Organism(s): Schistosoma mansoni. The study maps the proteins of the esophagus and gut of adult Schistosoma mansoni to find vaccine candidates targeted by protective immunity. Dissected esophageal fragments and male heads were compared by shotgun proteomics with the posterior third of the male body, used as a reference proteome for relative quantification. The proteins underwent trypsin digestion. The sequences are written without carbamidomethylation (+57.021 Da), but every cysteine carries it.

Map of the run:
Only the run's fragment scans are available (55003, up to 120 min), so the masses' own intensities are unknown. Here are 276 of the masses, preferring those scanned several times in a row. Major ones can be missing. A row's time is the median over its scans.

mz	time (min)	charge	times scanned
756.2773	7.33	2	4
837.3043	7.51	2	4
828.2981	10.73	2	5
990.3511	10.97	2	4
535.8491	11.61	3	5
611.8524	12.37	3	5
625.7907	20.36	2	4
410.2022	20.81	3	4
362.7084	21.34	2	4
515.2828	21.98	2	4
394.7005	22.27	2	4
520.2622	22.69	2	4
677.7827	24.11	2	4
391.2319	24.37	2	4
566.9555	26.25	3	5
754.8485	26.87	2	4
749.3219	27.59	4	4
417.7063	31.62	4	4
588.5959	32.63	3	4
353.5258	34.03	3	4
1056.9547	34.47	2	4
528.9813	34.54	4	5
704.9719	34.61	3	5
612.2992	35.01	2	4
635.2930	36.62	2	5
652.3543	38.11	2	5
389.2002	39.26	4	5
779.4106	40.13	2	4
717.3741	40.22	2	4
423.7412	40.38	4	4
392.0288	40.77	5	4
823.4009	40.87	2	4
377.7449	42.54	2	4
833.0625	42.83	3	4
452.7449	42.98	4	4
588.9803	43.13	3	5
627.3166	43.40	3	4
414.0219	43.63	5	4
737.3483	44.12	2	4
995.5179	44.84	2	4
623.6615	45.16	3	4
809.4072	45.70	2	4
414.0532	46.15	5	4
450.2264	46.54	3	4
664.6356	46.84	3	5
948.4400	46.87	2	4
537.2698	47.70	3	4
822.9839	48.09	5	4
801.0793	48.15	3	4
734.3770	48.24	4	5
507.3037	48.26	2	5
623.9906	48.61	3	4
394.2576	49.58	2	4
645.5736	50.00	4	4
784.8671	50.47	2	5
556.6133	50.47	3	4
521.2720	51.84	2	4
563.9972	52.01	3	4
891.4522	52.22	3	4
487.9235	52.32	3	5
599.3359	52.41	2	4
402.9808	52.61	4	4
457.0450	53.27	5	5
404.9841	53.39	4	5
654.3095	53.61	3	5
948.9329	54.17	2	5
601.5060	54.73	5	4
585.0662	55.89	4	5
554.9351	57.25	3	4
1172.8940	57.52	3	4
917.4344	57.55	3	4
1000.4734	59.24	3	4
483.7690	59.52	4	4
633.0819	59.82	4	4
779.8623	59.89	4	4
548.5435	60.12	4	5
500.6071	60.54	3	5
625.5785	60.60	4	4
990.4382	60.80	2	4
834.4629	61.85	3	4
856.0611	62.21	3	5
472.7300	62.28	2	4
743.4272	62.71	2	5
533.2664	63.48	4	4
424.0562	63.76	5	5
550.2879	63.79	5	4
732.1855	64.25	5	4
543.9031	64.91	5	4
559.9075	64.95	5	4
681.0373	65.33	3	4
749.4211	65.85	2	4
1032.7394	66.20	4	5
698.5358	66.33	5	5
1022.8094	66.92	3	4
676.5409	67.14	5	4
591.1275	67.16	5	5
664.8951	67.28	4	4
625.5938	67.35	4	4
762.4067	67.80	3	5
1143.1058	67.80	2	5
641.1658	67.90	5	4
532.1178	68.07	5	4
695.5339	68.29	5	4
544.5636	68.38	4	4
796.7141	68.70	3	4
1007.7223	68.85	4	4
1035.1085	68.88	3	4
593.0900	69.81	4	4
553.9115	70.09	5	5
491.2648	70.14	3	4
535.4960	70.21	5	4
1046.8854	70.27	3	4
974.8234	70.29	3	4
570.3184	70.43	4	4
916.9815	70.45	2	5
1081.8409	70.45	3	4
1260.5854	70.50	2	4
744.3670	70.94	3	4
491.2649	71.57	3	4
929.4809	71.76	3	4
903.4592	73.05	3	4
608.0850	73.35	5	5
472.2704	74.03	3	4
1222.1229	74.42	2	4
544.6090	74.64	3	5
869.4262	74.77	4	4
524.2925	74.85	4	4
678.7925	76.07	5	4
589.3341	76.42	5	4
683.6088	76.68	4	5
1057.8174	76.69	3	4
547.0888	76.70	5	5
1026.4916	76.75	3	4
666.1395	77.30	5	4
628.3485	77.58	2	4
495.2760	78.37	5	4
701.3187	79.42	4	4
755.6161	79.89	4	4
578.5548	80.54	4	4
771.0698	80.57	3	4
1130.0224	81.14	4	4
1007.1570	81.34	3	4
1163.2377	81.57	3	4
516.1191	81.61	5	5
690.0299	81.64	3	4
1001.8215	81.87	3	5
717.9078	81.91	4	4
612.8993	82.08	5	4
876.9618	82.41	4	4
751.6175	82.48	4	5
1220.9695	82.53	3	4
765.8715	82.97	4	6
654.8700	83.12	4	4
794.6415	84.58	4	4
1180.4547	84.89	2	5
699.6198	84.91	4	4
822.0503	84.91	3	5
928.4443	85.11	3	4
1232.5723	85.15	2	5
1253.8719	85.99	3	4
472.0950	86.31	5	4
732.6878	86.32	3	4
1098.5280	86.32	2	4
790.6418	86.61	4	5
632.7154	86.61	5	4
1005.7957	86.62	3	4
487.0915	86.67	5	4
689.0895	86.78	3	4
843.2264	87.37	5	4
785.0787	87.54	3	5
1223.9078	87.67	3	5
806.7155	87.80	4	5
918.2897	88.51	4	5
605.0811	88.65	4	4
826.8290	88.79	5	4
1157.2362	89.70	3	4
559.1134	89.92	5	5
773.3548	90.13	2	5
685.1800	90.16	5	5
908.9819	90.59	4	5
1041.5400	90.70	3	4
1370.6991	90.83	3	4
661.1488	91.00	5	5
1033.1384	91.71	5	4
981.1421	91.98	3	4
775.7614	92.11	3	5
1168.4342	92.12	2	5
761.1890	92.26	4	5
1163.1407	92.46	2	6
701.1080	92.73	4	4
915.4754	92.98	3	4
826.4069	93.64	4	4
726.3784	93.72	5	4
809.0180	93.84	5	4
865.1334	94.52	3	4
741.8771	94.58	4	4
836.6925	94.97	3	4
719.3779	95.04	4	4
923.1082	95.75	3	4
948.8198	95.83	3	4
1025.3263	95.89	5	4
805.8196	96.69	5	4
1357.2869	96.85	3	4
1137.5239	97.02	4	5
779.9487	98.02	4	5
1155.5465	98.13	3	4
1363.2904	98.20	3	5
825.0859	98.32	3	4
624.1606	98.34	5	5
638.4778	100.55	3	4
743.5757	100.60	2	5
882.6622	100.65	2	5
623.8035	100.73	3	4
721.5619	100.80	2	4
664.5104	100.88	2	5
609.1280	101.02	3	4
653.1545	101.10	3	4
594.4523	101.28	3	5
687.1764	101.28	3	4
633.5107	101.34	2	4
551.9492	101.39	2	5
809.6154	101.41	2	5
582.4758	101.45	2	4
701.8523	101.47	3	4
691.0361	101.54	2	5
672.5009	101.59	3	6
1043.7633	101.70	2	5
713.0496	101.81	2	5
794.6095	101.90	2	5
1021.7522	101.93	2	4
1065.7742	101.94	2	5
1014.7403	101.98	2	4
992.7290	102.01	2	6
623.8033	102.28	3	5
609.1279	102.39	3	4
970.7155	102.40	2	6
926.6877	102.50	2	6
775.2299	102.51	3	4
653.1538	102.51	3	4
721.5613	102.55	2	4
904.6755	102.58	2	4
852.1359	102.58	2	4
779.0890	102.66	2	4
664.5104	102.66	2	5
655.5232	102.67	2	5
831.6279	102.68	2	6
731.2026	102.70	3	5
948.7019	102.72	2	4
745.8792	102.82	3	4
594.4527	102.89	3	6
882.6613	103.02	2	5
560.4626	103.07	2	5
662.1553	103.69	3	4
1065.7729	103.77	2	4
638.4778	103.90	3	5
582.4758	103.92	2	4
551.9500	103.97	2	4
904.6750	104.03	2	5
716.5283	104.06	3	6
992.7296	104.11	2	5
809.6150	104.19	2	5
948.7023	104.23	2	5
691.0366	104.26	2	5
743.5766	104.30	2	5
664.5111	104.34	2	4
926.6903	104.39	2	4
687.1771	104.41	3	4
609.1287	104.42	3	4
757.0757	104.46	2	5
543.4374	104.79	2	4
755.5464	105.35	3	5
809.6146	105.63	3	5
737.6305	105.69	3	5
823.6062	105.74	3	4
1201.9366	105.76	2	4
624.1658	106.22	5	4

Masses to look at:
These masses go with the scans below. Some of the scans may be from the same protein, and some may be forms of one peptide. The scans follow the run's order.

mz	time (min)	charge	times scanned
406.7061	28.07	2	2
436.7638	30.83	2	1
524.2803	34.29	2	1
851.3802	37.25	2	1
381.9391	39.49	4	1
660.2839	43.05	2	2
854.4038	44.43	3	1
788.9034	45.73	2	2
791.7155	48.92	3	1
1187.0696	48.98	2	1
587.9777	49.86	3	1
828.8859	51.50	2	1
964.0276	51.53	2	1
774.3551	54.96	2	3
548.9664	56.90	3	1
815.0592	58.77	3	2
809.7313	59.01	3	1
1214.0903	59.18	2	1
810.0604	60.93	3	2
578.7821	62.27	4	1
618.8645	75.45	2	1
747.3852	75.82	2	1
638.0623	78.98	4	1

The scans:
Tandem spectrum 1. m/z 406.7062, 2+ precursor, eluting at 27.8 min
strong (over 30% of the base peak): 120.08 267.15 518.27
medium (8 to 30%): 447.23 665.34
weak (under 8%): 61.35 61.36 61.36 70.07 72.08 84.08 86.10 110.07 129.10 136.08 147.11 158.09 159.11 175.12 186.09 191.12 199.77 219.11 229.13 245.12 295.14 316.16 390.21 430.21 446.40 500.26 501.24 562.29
Interpretation: FFAGGASR
Match confidence: confident
Marked peaks: 120.08 = imm(F), 158.09 = y1-NH3, 175.12 = y1, 186.09 = internal-AGG, 191.12 = internal-FA-CO, 219.11 = internal-FA, 245.12 = y2-NH3, 267.15 = a2, 295.14 = b2, 316.16 = y3-NH3, 390.21 = y4, 430.21 = y5-NH3, 447.23 = y5, 500.26 = y6-H2O, 501.24 = y6-NH3, 518.27 = y6, 665.34 = y7

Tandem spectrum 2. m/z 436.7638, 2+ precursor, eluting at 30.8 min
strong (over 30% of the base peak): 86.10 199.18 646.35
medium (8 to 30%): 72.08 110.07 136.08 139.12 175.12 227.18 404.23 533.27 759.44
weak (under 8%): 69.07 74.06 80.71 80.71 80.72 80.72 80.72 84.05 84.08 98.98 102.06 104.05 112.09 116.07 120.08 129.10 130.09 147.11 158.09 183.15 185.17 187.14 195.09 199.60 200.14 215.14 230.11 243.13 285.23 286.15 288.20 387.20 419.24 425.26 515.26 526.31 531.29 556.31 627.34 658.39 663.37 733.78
Interpretation: IILETQR
Match confidence: confident
Marked peaks: 74.06 = imm(T), 84.05 = imm(E-H2O), 86.10 = imm(L/I), 102.06 = imm(E), 112.09 = imm(R-NH3), 158.09 = y1-NH3, 175.12 = y1, 199.18 = a2, 215.14 = internal-LE-CO, 227.18 = b2, 230.11 = internal-TQ, 243.13 = internal-LE, 286.15 = y2-NH3, 387.20 = y3-NH3, 404.23 = y3, 515.26 = y4-H2O, 533.27 = y4, 646.35 = y5, 759.44 = y6

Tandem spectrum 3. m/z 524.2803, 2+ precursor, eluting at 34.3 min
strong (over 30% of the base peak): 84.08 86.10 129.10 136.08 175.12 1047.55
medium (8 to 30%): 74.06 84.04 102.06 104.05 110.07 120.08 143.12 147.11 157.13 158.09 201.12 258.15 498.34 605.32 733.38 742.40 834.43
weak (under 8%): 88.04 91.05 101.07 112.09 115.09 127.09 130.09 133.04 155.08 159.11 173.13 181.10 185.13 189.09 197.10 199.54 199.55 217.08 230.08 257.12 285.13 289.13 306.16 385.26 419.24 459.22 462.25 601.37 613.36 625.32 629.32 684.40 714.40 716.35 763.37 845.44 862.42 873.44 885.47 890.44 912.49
Interpretation: GRTQWLMR
Match confidence: confident
Marked peaks: 74.06 = imm(T), 84.04 = imm(Q-NH3), 86.10 = imm(L/I), 101.07 = imm(Q), 104.05 = imm(M), 112.09 = imm(R-NH3), 158.09 = y1-NH3, 175.12 = y1, 197.10 = b2-NH3, 289.13 = y2-NH3, 306.16 = y2, 419.24 = y3, 605.32 = y4, 629.32 = b5, 714.40 = a6, 716.35 = y5-NH3, 733.38 = y5, 742.40 = b6, 834.43 = y6, 845.44 = a7, 873.44 = b7, 1047.55 = prec

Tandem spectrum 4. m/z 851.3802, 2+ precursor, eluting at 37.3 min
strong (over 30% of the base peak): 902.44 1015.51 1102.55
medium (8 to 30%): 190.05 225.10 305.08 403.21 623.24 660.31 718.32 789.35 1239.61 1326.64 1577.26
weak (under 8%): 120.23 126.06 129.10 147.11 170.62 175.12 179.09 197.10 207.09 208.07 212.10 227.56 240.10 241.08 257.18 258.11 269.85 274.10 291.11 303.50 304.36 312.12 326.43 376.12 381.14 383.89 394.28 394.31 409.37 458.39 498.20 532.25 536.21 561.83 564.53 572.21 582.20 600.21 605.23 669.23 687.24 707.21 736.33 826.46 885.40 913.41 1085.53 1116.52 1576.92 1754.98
Interpretation: (ac)-M(ox)DASHSLLEQENNR
Match confidence: confident
Marked peaks: 175.12 = y1, 190.05 = b1, 197.10 = internal-SH-CO, 207.09 = internal-SH-H2O, 225.10 = internal-SH, 240.10 = internal-EQ-H2O, 241.08 = b2-CH4SO, 258.11 = internal-EQ, 274.10 = internal-DAS, 305.08 = b2, 312.12 = b3-CH4SO, 376.12 = b3, 403.21 = y3, 532.25 = y4, 536.21 = b5-CH4SO, 572.21 = a5, 582.20 = b5-H2O, 600.21 = b5, 623.24 = b6-CH4SO, 660.31 = y5, 669.23 = b6-H2O, 687.24 = b6, 736.33 = b7-CH4SO, 789.35 = y6, 885.40 = y7-NH3, 902.44 = y7, 913.41 = b8, 1015.51 = y8, 1085.53 = y9-NH3, 1102.55 = y9, 1239.61 = y10, 1326.64 = y11

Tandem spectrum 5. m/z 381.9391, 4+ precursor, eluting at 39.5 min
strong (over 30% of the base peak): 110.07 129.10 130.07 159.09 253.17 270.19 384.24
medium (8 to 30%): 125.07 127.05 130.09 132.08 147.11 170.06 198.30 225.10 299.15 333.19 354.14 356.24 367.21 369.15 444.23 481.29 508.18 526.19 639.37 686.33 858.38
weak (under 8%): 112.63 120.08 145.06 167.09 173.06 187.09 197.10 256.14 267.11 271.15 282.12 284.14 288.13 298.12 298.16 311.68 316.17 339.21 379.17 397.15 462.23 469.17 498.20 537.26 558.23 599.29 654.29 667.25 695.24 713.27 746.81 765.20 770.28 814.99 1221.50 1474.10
Interpretation: LRNPWGDSHEWK
Match confidence: confident
Marked peaks: 110.07 = imm(H), 129.10 = y1-H2O, 130.09 = y1-NH3, 145.06 = internal-GD-CO, 147.11 = y1, 159.09 = imm(W), 173.06 = internal-GD, 197.10 = internal-SH-CO, 225.10 = internal-SH, 253.17 = b2-NH3, 256.14 = internal-PW-CO, 267.11 = internal-HE, 270.19 = b2, 271.15 = internal-RN, 284.14 = internal-PW, 316.17 = y2-NH3, 333.19 = y2, 354.14 = internal-SHE, 356.24 = a3, 367.21 = b3-NH3, 384.24 = b3, 397.15 = internal-GDSH, 444.23 = y3-H2O, 462.23 = y3, 469.17 = internal-DSHE, 481.29 = b4, 599.29 = y4, 686.33 = y5, 858.38 = y7

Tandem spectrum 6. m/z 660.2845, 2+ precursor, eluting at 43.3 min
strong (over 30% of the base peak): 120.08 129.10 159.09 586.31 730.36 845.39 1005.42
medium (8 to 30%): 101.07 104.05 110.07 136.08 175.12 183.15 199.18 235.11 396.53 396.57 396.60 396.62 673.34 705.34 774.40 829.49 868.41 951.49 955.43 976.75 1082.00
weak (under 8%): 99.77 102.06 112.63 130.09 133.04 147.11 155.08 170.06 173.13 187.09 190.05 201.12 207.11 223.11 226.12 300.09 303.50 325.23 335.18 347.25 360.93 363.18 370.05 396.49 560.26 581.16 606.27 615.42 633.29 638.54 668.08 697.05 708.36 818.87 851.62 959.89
Interpretation: GAWCDGSPQWR
Match confidence: confident
Marked peaks: 101.07 = a2, 133.04 = imm(C(cam)), 159.09 = imm(W), 175.12 = y1, 226.12 = internal-PQ, 586.31 = y4, 673.34 = y5, 730.36 = y6, 845.39 = y7, 1005.42 = y8

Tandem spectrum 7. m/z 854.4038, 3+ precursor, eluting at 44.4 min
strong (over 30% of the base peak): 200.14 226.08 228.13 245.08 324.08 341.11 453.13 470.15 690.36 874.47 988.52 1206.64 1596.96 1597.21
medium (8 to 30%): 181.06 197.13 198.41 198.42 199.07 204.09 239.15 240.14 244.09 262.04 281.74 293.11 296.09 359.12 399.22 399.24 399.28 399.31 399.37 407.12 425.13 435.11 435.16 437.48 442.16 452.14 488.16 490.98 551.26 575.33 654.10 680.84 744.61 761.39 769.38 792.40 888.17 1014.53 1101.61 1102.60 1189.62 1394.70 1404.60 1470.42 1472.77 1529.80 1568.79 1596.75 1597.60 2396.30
Interpretation: ENDEYYGNNQKPVIQHDAINLS
Match confidence: fairly confident
Marked peaks: 226.08 = b2-H2O, 244.09 = b2, 341.11 = b3-H2O, 359.12 = b3, 470.15 = b4-H2O, 488.16 = b4, 575.33 = internal-PVIQH, 690.36 = internal-PVIQHD, 769.38 = y7, 1189.62 = y11-NH3, 1206.64 = y11

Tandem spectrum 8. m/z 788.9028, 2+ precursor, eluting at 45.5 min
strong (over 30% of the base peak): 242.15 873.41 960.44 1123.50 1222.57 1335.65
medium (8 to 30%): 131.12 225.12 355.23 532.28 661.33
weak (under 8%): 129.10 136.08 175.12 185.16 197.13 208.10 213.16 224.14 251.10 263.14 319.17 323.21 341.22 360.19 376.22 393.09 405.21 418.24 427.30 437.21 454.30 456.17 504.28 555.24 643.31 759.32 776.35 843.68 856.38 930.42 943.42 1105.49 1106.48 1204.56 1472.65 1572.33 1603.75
Interpretation: IQIVYSPDENVSGR
Match confidence: confident
Marked peaks: 136.08 = imm(Y), 175.12 = y1, 185.16 = internal-IV-CO, 213.16 = internal-IV, 224.14 = b2-H2O, 225.12 = b2-NH3, 242.15 = b2, 251.10 = internal-YS, 263.14 = internal-VY, 319.17 = y3, 341.22 = internal-QIV, 355.23 = b3, 376.22 = internal-IVY, 418.24 = y4, 437.21 = y8 2+, 454.30 = b4, 456.17 = internal-PDEN, 504.28 = internal-QIVY, 532.28 = y5, 555.24 = internal-PDENV, 643.31 = y6-H2O, 661.33 = y6, 776.35 = y7, 856.38 = y8-NH3, 873.41 = y8, 943.42 = y9-NH3, 960.44 = y9, 1105.49 = y10-H2O, 1106.48 = y10-NH3, 1123.50 = y10, 1204.56 = y11-H2O, 1222.57 = y11, 1335.65 = y12

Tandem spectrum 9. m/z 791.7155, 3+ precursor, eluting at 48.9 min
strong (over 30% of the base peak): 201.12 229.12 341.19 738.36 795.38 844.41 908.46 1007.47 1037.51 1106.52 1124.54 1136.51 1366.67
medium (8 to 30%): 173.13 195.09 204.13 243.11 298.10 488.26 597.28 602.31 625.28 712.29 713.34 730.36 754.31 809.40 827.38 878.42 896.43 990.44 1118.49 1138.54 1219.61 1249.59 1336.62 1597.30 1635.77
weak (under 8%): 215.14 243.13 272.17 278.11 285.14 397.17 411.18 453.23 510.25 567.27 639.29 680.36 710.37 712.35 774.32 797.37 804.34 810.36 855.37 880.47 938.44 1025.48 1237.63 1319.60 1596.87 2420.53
Interpretation: VEVCHLGLESLEYNQNFHGK
Match confidence: confident
Marked peaks: 195.09 = internal-HG, 201.12 = a2, 204.13 = y2, 215.14 = internal-LE-CO, 229.12 = b2, 243.11 = internal-NQ, 243.13 = internal-LE, 278.11 = internal-YN, 285.14 = internal-FH, 298.10 = internal-CH, 341.19 = y3, 397.17 = internal-VCH, 411.18 = internal-CHL, 488.26 = y4, 510.25 = b9-H2O 2+, 597.28 = a5, 602.31 = y5, 625.28 = b5, 713.34 = y6-NH3, 730.36 = y6, 738.36 = b6, 795.38 = b7, 827.38 = y7-NH3, 844.41 = y7, 880.47 = a8, 908.46 = b8, 990.44 = y8-NH3, 1007.47 = y8, 1037.51 = b9, 1106.52 = b10-H2O, 1118.49 = y9-H2O, 1124.54 = b10, 1136.51 = y9, 1219.61 = b11-H2O, 1237.63 = b11, 1249.59 = y10, 1319.60 = y11-NH3, 1336.62 = y11, 1366.67 = b12, 1635.77 = y14

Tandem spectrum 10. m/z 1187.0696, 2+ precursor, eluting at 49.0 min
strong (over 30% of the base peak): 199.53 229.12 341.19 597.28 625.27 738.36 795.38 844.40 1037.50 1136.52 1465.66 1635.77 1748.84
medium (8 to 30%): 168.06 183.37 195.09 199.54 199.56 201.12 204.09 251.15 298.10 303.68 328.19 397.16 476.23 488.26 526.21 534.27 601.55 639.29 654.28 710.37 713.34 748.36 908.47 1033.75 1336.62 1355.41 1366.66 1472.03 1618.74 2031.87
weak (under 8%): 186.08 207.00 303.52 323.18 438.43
The same neutral mass as scan 9, in a different charge state and at about the same time. Shared peaks include scan 9's b9, b12, y3, y4, y7, y9, y11 and y14.
Interpretation: VEVCHLGLESLEYNQNFHGK
Match confidence: confident
Marked peaks: 195.09 = internal-HG, 201.12 = a2, 229.12 = b2, 251.15 = internal-HL, 298.10 = internal-CH, 323.18 = y3-H2O, 328.19 = b3, 341.19 = y3, 397.16 = internal-VCH, 488.26 = y4, 526.21 = internal-EVCH, 597.28 = a5, 625.27 = b5, 710.37 = a6, 713.34 = y6-NH3, 738.36 = b6, 795.38 = b7, 844.40 = y7, 908.47 = b8, 1037.50 = b9, 1136.52 = y9, 1336.62 = y11, 1366.66 = b12, 1465.66 = y12, 1618.74 = y14-NH3, 1635.77 = y14, 1748.84 = y15

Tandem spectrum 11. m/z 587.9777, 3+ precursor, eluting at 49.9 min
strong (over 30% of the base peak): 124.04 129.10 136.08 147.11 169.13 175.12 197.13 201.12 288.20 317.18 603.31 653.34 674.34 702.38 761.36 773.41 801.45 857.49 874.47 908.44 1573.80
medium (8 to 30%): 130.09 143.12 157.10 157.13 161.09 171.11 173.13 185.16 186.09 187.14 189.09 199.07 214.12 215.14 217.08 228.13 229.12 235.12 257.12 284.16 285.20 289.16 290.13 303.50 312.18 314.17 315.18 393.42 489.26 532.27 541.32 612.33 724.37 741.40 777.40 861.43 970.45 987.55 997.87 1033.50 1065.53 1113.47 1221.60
Interpretation: RRLDEAIFSGQWQR
Match confidence: confident
Marked peaks: 175.12 = y1, 314.17 = internal-EAI, 489.26 = y3, 541.32 = b4, 653.34 = b5-NH3, 674.34 = y5, 724.37 = b6-NH3, 741.40 = b6, 761.36 = y6, 908.44 = y7, 1221.60 = y10

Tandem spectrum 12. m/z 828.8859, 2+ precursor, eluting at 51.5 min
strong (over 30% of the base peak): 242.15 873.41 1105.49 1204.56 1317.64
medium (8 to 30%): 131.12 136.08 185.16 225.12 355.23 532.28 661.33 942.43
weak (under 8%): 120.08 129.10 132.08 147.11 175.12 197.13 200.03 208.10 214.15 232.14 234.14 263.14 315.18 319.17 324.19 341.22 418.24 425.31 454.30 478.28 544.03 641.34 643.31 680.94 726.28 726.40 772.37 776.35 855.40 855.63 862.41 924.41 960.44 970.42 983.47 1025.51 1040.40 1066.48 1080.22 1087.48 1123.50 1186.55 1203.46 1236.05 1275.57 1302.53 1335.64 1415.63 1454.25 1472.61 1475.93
Relative to scan 8, this peptide measures about 79.97 Da heavier. Shared peaks include that scan's b4, y1, y3, y4, y5, y6, y7 and y8. Moved by the same mass: scan 8's y9 to 1040.40, y10 to 1203.46, y11 to 1302.53, y12 to 1415.63.
Interpretation: IQIVYS(ph)PDENVSGR
Match confidence: confident
Marked peaks: 136.08 = imm(Y), 175.12 = y1, 214.15 = a2, 225.12 = b2-NH3, 232.14 = y2, 242.15 = b2, 263.14 = internal-VY, 319.17 = y3, 341.22 = internal-QIV, 355.23 = b3, 418.24 = y4, 454.30 = b4, 532.28 = y5, 643.31 = y6-H2O, 661.33 = y6, 776.35 = y7, 855.40 = y8-H2O, 873.41 = y8, 942.43 = y9-H3PO4, 1040.40 = y9, 1105.49 = y10-H3PO4, 1203.46 = y10, 1204.56 = y11-H3PO4, 1302.53 = y11, 1317.64 = y12-H3PO4, 1415.63 = y12

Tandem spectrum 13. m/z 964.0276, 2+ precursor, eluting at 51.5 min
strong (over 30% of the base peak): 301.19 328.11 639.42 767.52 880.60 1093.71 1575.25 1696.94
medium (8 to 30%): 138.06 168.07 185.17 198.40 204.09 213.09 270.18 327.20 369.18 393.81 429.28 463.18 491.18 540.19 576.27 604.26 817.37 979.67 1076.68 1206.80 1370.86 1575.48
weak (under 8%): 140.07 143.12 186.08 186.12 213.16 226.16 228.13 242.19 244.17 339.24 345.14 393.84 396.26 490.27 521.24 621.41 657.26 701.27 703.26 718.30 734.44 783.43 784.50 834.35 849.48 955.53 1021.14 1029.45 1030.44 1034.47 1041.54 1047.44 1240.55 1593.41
Interpretation: ETPDDYLNVLKPIKGPK
Match confidence: confident
Marked peaks: 185.17 = internal-VL-CO, 186.12 = internal-KG, 213.09 = b2-H2O, 213.16 = internal-VL, 226.16 = y2-H2O, 228.13 = internal-LN, 242.19 = internal-LK, 244.17 = y2, 301.19 = y3, 327.20 = internal-LNV, 328.11 = internal-PDD, 339.24 = internal-LKP, 396.26 = internal-PIKG, 429.28 = y4, 490.27 = internal-YLNV, 491.18 = internal-PDDY, 540.19 = b5-H2O, 604.26 = internal-PDDYL, 639.42 = y6, 703.26 = b6-H2O, 718.30 = internal-PDDYLN, 734.44 = y13-NH3 2+, 767.52 = y7, 834.35 = b7, 880.60 = y8, 955.53 = prec-NH3 2+, 979.67 = y9, 1029.45 = b9-H2O, 1030.44 = b9-NH3, 1076.68 = y10-NH3, 1093.71 = y10, 1206.80 = y11

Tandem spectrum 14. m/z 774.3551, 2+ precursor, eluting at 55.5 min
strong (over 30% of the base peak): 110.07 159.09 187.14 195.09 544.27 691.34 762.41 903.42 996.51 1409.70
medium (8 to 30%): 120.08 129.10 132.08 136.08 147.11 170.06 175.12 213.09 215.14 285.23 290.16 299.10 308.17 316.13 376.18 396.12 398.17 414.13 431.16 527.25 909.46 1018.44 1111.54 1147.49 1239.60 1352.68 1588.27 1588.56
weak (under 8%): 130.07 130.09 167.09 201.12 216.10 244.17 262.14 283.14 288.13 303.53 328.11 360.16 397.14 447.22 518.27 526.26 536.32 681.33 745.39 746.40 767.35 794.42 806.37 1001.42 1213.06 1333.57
Interpretation: TLWEDPDFPANDK
Match confidence: confident
Marked peaks: 120.08 = imm(F), 129.10 = y1-H2O, 130.09 = y1-NH3, 147.11 = y1, 159.09 = imm(W), 187.14 = a2, 213.09 = internal-DP, 215.14 = b2, 262.14 = y2, 283.14 = internal-PAN, 288.13 = internal-WE-CO, 316.13 = internal-WE, 328.11 = internal-DPD, 360.16 = internal-PDF, 376.18 = y3, 398.17 = internal-PAND, 431.16 = internal-WED, 447.22 = y4, 526.26 = y5-H2O, 527.25 = y5-NH3, 544.27 = y5, 691.34 = y6, 806.37 = y7, 903.42 = y8, 1001.42 = y9-NH3, 1018.44 = y9, 1147.49 = y10, 1333.57 = y11

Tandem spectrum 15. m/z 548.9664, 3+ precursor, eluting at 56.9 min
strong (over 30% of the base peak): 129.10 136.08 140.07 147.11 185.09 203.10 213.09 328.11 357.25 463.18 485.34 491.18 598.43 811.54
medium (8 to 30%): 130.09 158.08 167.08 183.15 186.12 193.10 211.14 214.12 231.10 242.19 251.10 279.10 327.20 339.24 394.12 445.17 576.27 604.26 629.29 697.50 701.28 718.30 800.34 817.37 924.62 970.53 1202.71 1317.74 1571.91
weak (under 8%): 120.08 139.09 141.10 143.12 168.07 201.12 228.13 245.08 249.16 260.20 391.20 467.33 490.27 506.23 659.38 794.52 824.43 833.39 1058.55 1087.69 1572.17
Compared with scan 13, the neutral mass is about 282.16 Da lighter. Moved by the same mass: scan 13's y6 to 357.25 (y3 here), y7 to 485.34 (y4 here), y8 to 598.43 (y5 here), y9 to 697.50 (y6 here), y10 to 811.54 (y7 here).
Interpretation: ETPDDYLNVLKPIK
Match confidence: confident
Marked peaks: 129.10 = y1-H2O, 130.09 = y1-NH3, 136.08 = imm(Y), 147.11 = y1, 183.15 = internal-PI-CO, 186.12 = internal-NV-CO, 203.10 = a2, 211.14 = internal-PI, 213.09 = b2-H2O, 214.12 = internal-NV, 228.13 = internal-LN, 231.10 = b2, 242.19 = y2-H2O, 251.10 = internal-DY-CO, 260.20 = y2, 279.10 = internal-DY, 327.20 = internal-LNV, 328.11 = internal-PDD, 339.24 = y3-H2O, 357.25 = y3, 391.20 = internal-YLN, 394.12 = internal-DDY, 467.33 = y4-H2O, 485.34 = y4, 490.27 = internal-YLNV, 491.18 = internal-PDDY, 506.23 = internal-DYLN, 598.43 = y5, 604.26 = internal-PDDYL, 659.38 = y11 2+, 697.50 = y6, 718.30 = internal-PDDYLN, 794.52 = y7-NH3, 811.54 = y7, 924.62 = y8, 1087.69 = y9, 1202.71 = y10, 1317.74 = y11

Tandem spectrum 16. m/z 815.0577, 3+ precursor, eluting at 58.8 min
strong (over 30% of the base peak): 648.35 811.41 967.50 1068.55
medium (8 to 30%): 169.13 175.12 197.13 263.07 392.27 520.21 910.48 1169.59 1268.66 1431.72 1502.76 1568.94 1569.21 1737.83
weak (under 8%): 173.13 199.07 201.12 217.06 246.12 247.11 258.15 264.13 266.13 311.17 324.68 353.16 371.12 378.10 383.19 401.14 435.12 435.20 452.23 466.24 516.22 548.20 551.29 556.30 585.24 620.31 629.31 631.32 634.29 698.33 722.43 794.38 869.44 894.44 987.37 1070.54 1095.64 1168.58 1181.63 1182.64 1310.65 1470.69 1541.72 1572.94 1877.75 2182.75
Interpretation: M(ox)DNGLIGSHAYSLTGVYPVNYR
Match confidence: fairly confident
Marked peaks: 169.13 = internal-PV-CO, 173.13 = internal-SL-CO, 175.12 = y1, 197.13 = internal-PV, 199.07 = b2-CH4SO, 201.12 = internal-SL, 258.15 = internal-IGS, 263.07 = b2, 311.17 = internal-PVN, 324.68 = y5 2+, 353.16 = internal-GSHA, 435.20 = y3-NH3, 452.23 = y3, 551.29 = y4, 631.32 = y5-NH3, 648.35 = y5, 794.38 = y6-NH3, 811.41 = y6, 910.48 = y7, 967.50 = y8, 1068.55 = y9, 1181.63 = y10, 1268.66 = y11, 1431.72 = y12, 1502.76 = y13

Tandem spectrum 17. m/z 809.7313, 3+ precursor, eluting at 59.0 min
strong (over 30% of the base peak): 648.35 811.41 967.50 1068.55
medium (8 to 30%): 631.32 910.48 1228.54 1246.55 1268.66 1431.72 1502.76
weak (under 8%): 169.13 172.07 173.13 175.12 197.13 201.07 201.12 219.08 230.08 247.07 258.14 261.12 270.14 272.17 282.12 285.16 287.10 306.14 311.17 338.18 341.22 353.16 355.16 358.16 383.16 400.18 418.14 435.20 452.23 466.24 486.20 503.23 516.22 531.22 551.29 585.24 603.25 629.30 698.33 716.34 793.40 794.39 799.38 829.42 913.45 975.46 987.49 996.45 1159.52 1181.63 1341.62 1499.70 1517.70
Against scan 16, this peptide measures about 15.98 Da lighter. Recurring here: scan 16's y6, y7, y8, y9, y10, y11, y12 and y13.
Interpretation: MDNGLIGSHAYSLTGVYPVNYR
Match confidence: confident
Marked peaks: 169.13 = internal-PV-CO, 172.07 = internal-NG, 173.13 = internal-SL-CO, 175.12 = y1, 197.13 = internal-PV, 201.12 = internal-SL, 219.08 = a2, 230.08 = internal-DN, 247.07 = b2, 258.14 = internal-IGS, 261.12 = internal-YP, 282.12 = internal-GSH, 285.16 = internal-NGL, 287.10 = internal-DNG, 311.17 = internal-PVN, 338.18 = y2, 341.22 = internal-GLIG, 353.16 = internal-GSHA, 400.18 = internal-DNGL, 418.14 = b4, 435.20 = y3-NH3, 452.23 = y3, 503.23 = a5, 531.22 = b5, 551.29 = y4, 631.32 = y5-NH3, 648.35 = y5, 794.39 = y6-NH3, 811.41 = y6, 910.48 = y7, 967.50 = y8, 996.45 = b10, 1068.55 = y9, 1159.52 = b11, 1181.63 = y10, 1228.54 = b12-H2O, 1246.55 = b12, 1268.66 = y11, 1341.62 = b13-H2O, 1431.72 = y12, 1499.70 = b15-H2O, 1502.76 = y13, 1517.70 = b15

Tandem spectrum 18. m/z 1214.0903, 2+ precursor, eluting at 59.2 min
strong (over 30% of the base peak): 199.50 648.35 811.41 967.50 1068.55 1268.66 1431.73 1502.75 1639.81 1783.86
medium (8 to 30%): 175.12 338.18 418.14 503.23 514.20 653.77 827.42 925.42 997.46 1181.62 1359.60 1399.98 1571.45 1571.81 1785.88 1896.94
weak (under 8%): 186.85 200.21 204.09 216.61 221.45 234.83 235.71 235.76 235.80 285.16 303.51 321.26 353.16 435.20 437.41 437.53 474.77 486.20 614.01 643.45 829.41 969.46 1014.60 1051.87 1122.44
Same neutral mass as scan 17, at another charge and at about the same time. Recurring here: that scan's y5, y6, y8, y9, y10, y11, y12 and y13.
Interpretation: MDNGLIGSHAYSLTGVYPVNYR
Match confidence: confident
Marked peaks: 175.12 = y1, 285.16 = internal-NGL, 338.18 = y2, 353.16 = internal-GSHA, 418.14 = b4, 435.20 = y3-NH3, 514.20 = b5-NH3, 648.35 = y5, 811.41 = y6, 925.42 = b9, 967.50 = y8, 1068.55 = y9, 1181.62 = y10, 1268.66 = y11, 1431.73 = y12, 1502.75 = y13, 1639.81 = y14, 1783.86 = y16, 1896.94 = y17

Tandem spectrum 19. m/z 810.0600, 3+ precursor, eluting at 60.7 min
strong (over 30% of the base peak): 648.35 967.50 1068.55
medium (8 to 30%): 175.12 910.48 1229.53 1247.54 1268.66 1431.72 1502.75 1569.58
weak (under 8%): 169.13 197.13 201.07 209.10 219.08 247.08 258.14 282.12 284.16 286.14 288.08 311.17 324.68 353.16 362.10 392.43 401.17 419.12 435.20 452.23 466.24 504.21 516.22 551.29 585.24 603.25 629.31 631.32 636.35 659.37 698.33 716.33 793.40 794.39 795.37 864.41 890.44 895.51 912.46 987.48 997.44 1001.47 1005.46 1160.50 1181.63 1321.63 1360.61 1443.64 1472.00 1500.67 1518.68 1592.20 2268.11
Against scan 17, this peptide measures about 0.99 Da heavier. Recurring here: scan 17's y5, y7, y8, y9, y10, y11, y12 and y13. Moved by the same mass: scan 17's b4 to 419.12, b10 to 997.44, b11 to 1160.50, b12 to 1247.54, b15 to 1518.68.
Interpretation: MDN(deam)GLIGSHAYSLTGVYPVNYR
Match confidence: confident
Marked peaks: 169.13 = internal-PV-CO, 175.12 = y1, 197.13 = internal-PV, 209.10 = internal-HA, 219.08 = a2, 247.08 = b2, 258.14 = internal-IGS, 282.12 = internal-GSH, 286.14 = internal-N(deam)GL, 288.08 = internal-DN(deam)G, 311.17 = internal-PVN, 324.68 = y5 2+, 353.16 = internal-GSHA, 362.10 = b3, 401.17 = internal-DN(deam)GL, 419.12 = b4, 435.20 = y3-NH3, 452.23 = y3, 551.29 = y4, 631.32 = y5-NH3, 648.35 = y5, 794.39 = y6-NH3, 910.48 = y7, 967.50 = y8, 997.44 = b10, 1068.55 = y9, 1160.50 = b11, 1181.63 = y10, 1229.53 = b12-H2O, 1247.54 = b12, 1268.66 = y11, 1360.61 = b13, 1431.72 = y12, 1500.67 = b15-H2O, 1502.75 = y13, 1518.68 = b15

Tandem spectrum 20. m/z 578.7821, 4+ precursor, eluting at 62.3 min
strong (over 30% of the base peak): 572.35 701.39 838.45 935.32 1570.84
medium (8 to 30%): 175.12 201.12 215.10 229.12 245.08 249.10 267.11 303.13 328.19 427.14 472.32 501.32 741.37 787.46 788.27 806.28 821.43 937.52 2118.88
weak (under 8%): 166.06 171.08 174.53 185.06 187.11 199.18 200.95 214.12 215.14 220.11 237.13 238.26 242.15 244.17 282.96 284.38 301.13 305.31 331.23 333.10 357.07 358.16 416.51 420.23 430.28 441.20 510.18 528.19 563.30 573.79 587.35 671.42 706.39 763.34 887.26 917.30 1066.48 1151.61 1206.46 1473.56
Interpretation: EHCTYDEIIDVVHNDALLR
Match confidence: confident
Marked peaks: 175.12 = y1, 187.11 = internal-DV-CO, 201.12 = internal-ID-CO, 215.10 = internal-DV, 229.12 = internal-ID, 237.13 = internal-VH, 245.08 = internal-DE, 249.10 = b2-H2O, 267.11 = b2, 328.19 = internal-IDV, 358.16 = internal-DEI, 427.14 = b3, 472.32 = y4, 510.18 = b4-H2O, 528.19 = b4, 587.35 = y5, 701.39 = y6, 788.27 = b6-H2O, 806.28 = b6, 821.43 = y7-NH3, 838.45 = y7, 935.32 = b7, 937.52 = y8, 1151.61 = y10

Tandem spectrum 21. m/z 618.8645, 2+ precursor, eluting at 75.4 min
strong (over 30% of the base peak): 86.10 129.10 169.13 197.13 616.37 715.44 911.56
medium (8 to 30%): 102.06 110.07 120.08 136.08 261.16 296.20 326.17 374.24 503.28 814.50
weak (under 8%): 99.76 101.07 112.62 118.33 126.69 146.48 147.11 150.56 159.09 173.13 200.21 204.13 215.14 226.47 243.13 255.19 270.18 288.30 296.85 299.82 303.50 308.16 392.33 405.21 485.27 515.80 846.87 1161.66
Interpretation: (pyro)-QLTPVVLELGGK
Match confidence: confident
Marked peaks: 86.10 = imm(L/I), 101.07 = imm(Q), 102.06 = imm(E), 129.10 = y1-H2O, 147.11 = y1, 197.13 = a2, 204.13 = y2, 215.14 = internal-LT, 243.13 = internal-LE, 261.16 = y3, 296.20 = internal-PVV, 308.16 = b3-H2O, 326.17 = b3, 374.24 = y4, 405.21 = b4-H2O, 485.27 = y5-H2O, 503.28 = y5, 616.37 = y6, 715.44 = y7, 814.50 = y8, 911.56 = y9

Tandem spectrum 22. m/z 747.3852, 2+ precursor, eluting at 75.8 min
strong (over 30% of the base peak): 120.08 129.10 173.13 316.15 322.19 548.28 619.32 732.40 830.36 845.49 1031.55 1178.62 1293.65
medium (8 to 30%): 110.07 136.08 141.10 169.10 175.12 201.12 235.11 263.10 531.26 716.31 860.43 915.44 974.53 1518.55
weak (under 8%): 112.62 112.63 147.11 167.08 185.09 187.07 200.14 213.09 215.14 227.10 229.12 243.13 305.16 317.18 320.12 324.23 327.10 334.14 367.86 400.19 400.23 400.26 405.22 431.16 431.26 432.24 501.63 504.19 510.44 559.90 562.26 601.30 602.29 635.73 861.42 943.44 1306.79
Interpretation: SIDFGELLAPEFR
Match confidence: confident
Marked peaks: 120.08 = imm(F), 141.10 = internal-AP-CO, 169.10 = internal-AP, 173.13 = a2, 175.12 = y1, 187.07 = internal-GE, 201.12 = b2, 215.14 = internal-EL-CO, 227.10 = internal-PE, 229.12 = internal-ID, 235.11 = internal-DF-CO, 243.13 = internal-EL, 263.10 = internal-DF, 305.16 = y2-NH3, 316.15 = b3, 320.12 = internal-DFG, 322.19 = y2, 334.14 = internal-FGE, 531.26 = y4-NH3, 548.28 = y4, 602.29 = y5-NH3, 619.32 = y5, 732.40 = y6, 845.49 = y7, 974.53 = y8, 1031.55 = y9, 1178.62 = y10, 1293.65 = y11

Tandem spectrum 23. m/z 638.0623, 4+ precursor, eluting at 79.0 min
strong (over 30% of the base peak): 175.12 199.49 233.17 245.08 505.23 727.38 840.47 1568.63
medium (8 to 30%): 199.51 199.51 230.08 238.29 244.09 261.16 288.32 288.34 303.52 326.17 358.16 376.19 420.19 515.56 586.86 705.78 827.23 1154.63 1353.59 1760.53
Interpretation: FLDEIQDSFDNASNLLSNTLHR
Match confidence: fairly confident
Marked peaks: 175.12 = y1, 230.08 = internal-DN, 233.17 = a2, 244.09 = internal-QD, 245.08 = internal-DE, 261.16 = b2, 358.16 = internal-LDE, 376.19 = b3, 505.23 = b4, 727.38 = y6, 840.47 = y7, 1154.63 = y10

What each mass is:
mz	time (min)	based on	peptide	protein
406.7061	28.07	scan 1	FFAGGASR	Calpain (P27730)
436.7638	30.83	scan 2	IILETQR	Aldehyde dehydrogenase (A0A3Q0KTF3)
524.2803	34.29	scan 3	GRTQWLMR	Calpain (P27730)
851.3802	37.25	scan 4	(ac)-M(ox)DASHSLLEQENNR	t-SNARE coiled-coil homology domain-containing protein (A0A5K4F8H3)
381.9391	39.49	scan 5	LRNPWGDSHEWK	Calpain (P27730)
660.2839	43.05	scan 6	GAWCDGSPQWR	Calpain (P27730)
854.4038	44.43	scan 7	ENDEYYGNNQKPVIQHDAINLS	Beta-parvin-related (G4LVL5)
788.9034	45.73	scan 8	IQIVYSPDENVSGR	Calpain (P27730)
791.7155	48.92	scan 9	VEVCHLGLESLEYNQNFHGK	Calpain (P27730)
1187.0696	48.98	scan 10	VEVCHLGLESLEYNQNFHGK	Calpain (P27730)
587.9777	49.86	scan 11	RRLDEAIFSGQWQR	Calpain (P27730)
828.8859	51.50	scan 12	IQIVYS(ph)PDENVSGR	Calpain (P27730)
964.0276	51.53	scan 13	ETPDDYLNVLKPIKGPK	Calpain (P27730)
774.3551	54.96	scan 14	TLWEDPDFPANDK	Calpain (P27730)
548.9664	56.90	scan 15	ETPDDYLNVLKPIK	Calpain (P27730)
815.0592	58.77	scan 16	M(ox)DNGLIGSHAYSLTGVYPVNYR	Calpain (P27730)
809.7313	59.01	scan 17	MDNGLIGSHAYSLTGVYPVNYR	Calpain (P27730)
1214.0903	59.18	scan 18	MDNGLIGSHAYSLTGVYPVNYR	Calpain (P27730)
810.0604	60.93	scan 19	MDN(deam)GLIGSHAYSLTGVYPVNYR	Calpain (P27730)
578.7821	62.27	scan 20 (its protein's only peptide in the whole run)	EHCTYDEIIDVVHNDALLR	2'-phosphotransferase (A0A5K4ECQ7) (rests on one peptide)
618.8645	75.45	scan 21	(pyro)-QLTPVVLELGGK	Aldehyde dehydrogenase (A0A3Q0KTF3)
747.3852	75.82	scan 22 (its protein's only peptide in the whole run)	SIDFGELLAPEFR	Ubiquitin carboxyl-terminal hydrolase 39 (G4VNY2) (rests on one peptide)
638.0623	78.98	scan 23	FLDEIQDSFDNASNLLSNTLHR	t-SNARE coiled-coil homology domain-containing protein (A0A5K4F8H3)

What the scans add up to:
- Scans 1, 3, 5, 6, 8, 9, 10, 11, 12, 13, 14, 15, 16, 17, 18 and 19: 11 peptides of Calpain (P27730). These scans cover residues 4-17, 39-55, 98-110, 136-143, 305-357 and 391-424 of its 758 residues.
- Scans 2 and 21: 2 peptides of Aldehyde dehydrogenase (A0A3Q0KTF3). These scans cover residues 176-182 and 205-216 of its 473 residues.
- Scans 4 and 23: 2 peptides of t-SNARE coiled-coil homology domain-containing protein (A0A5K4F8H3). These scans cover residues 1-14 and 43-64 of its 102 residues.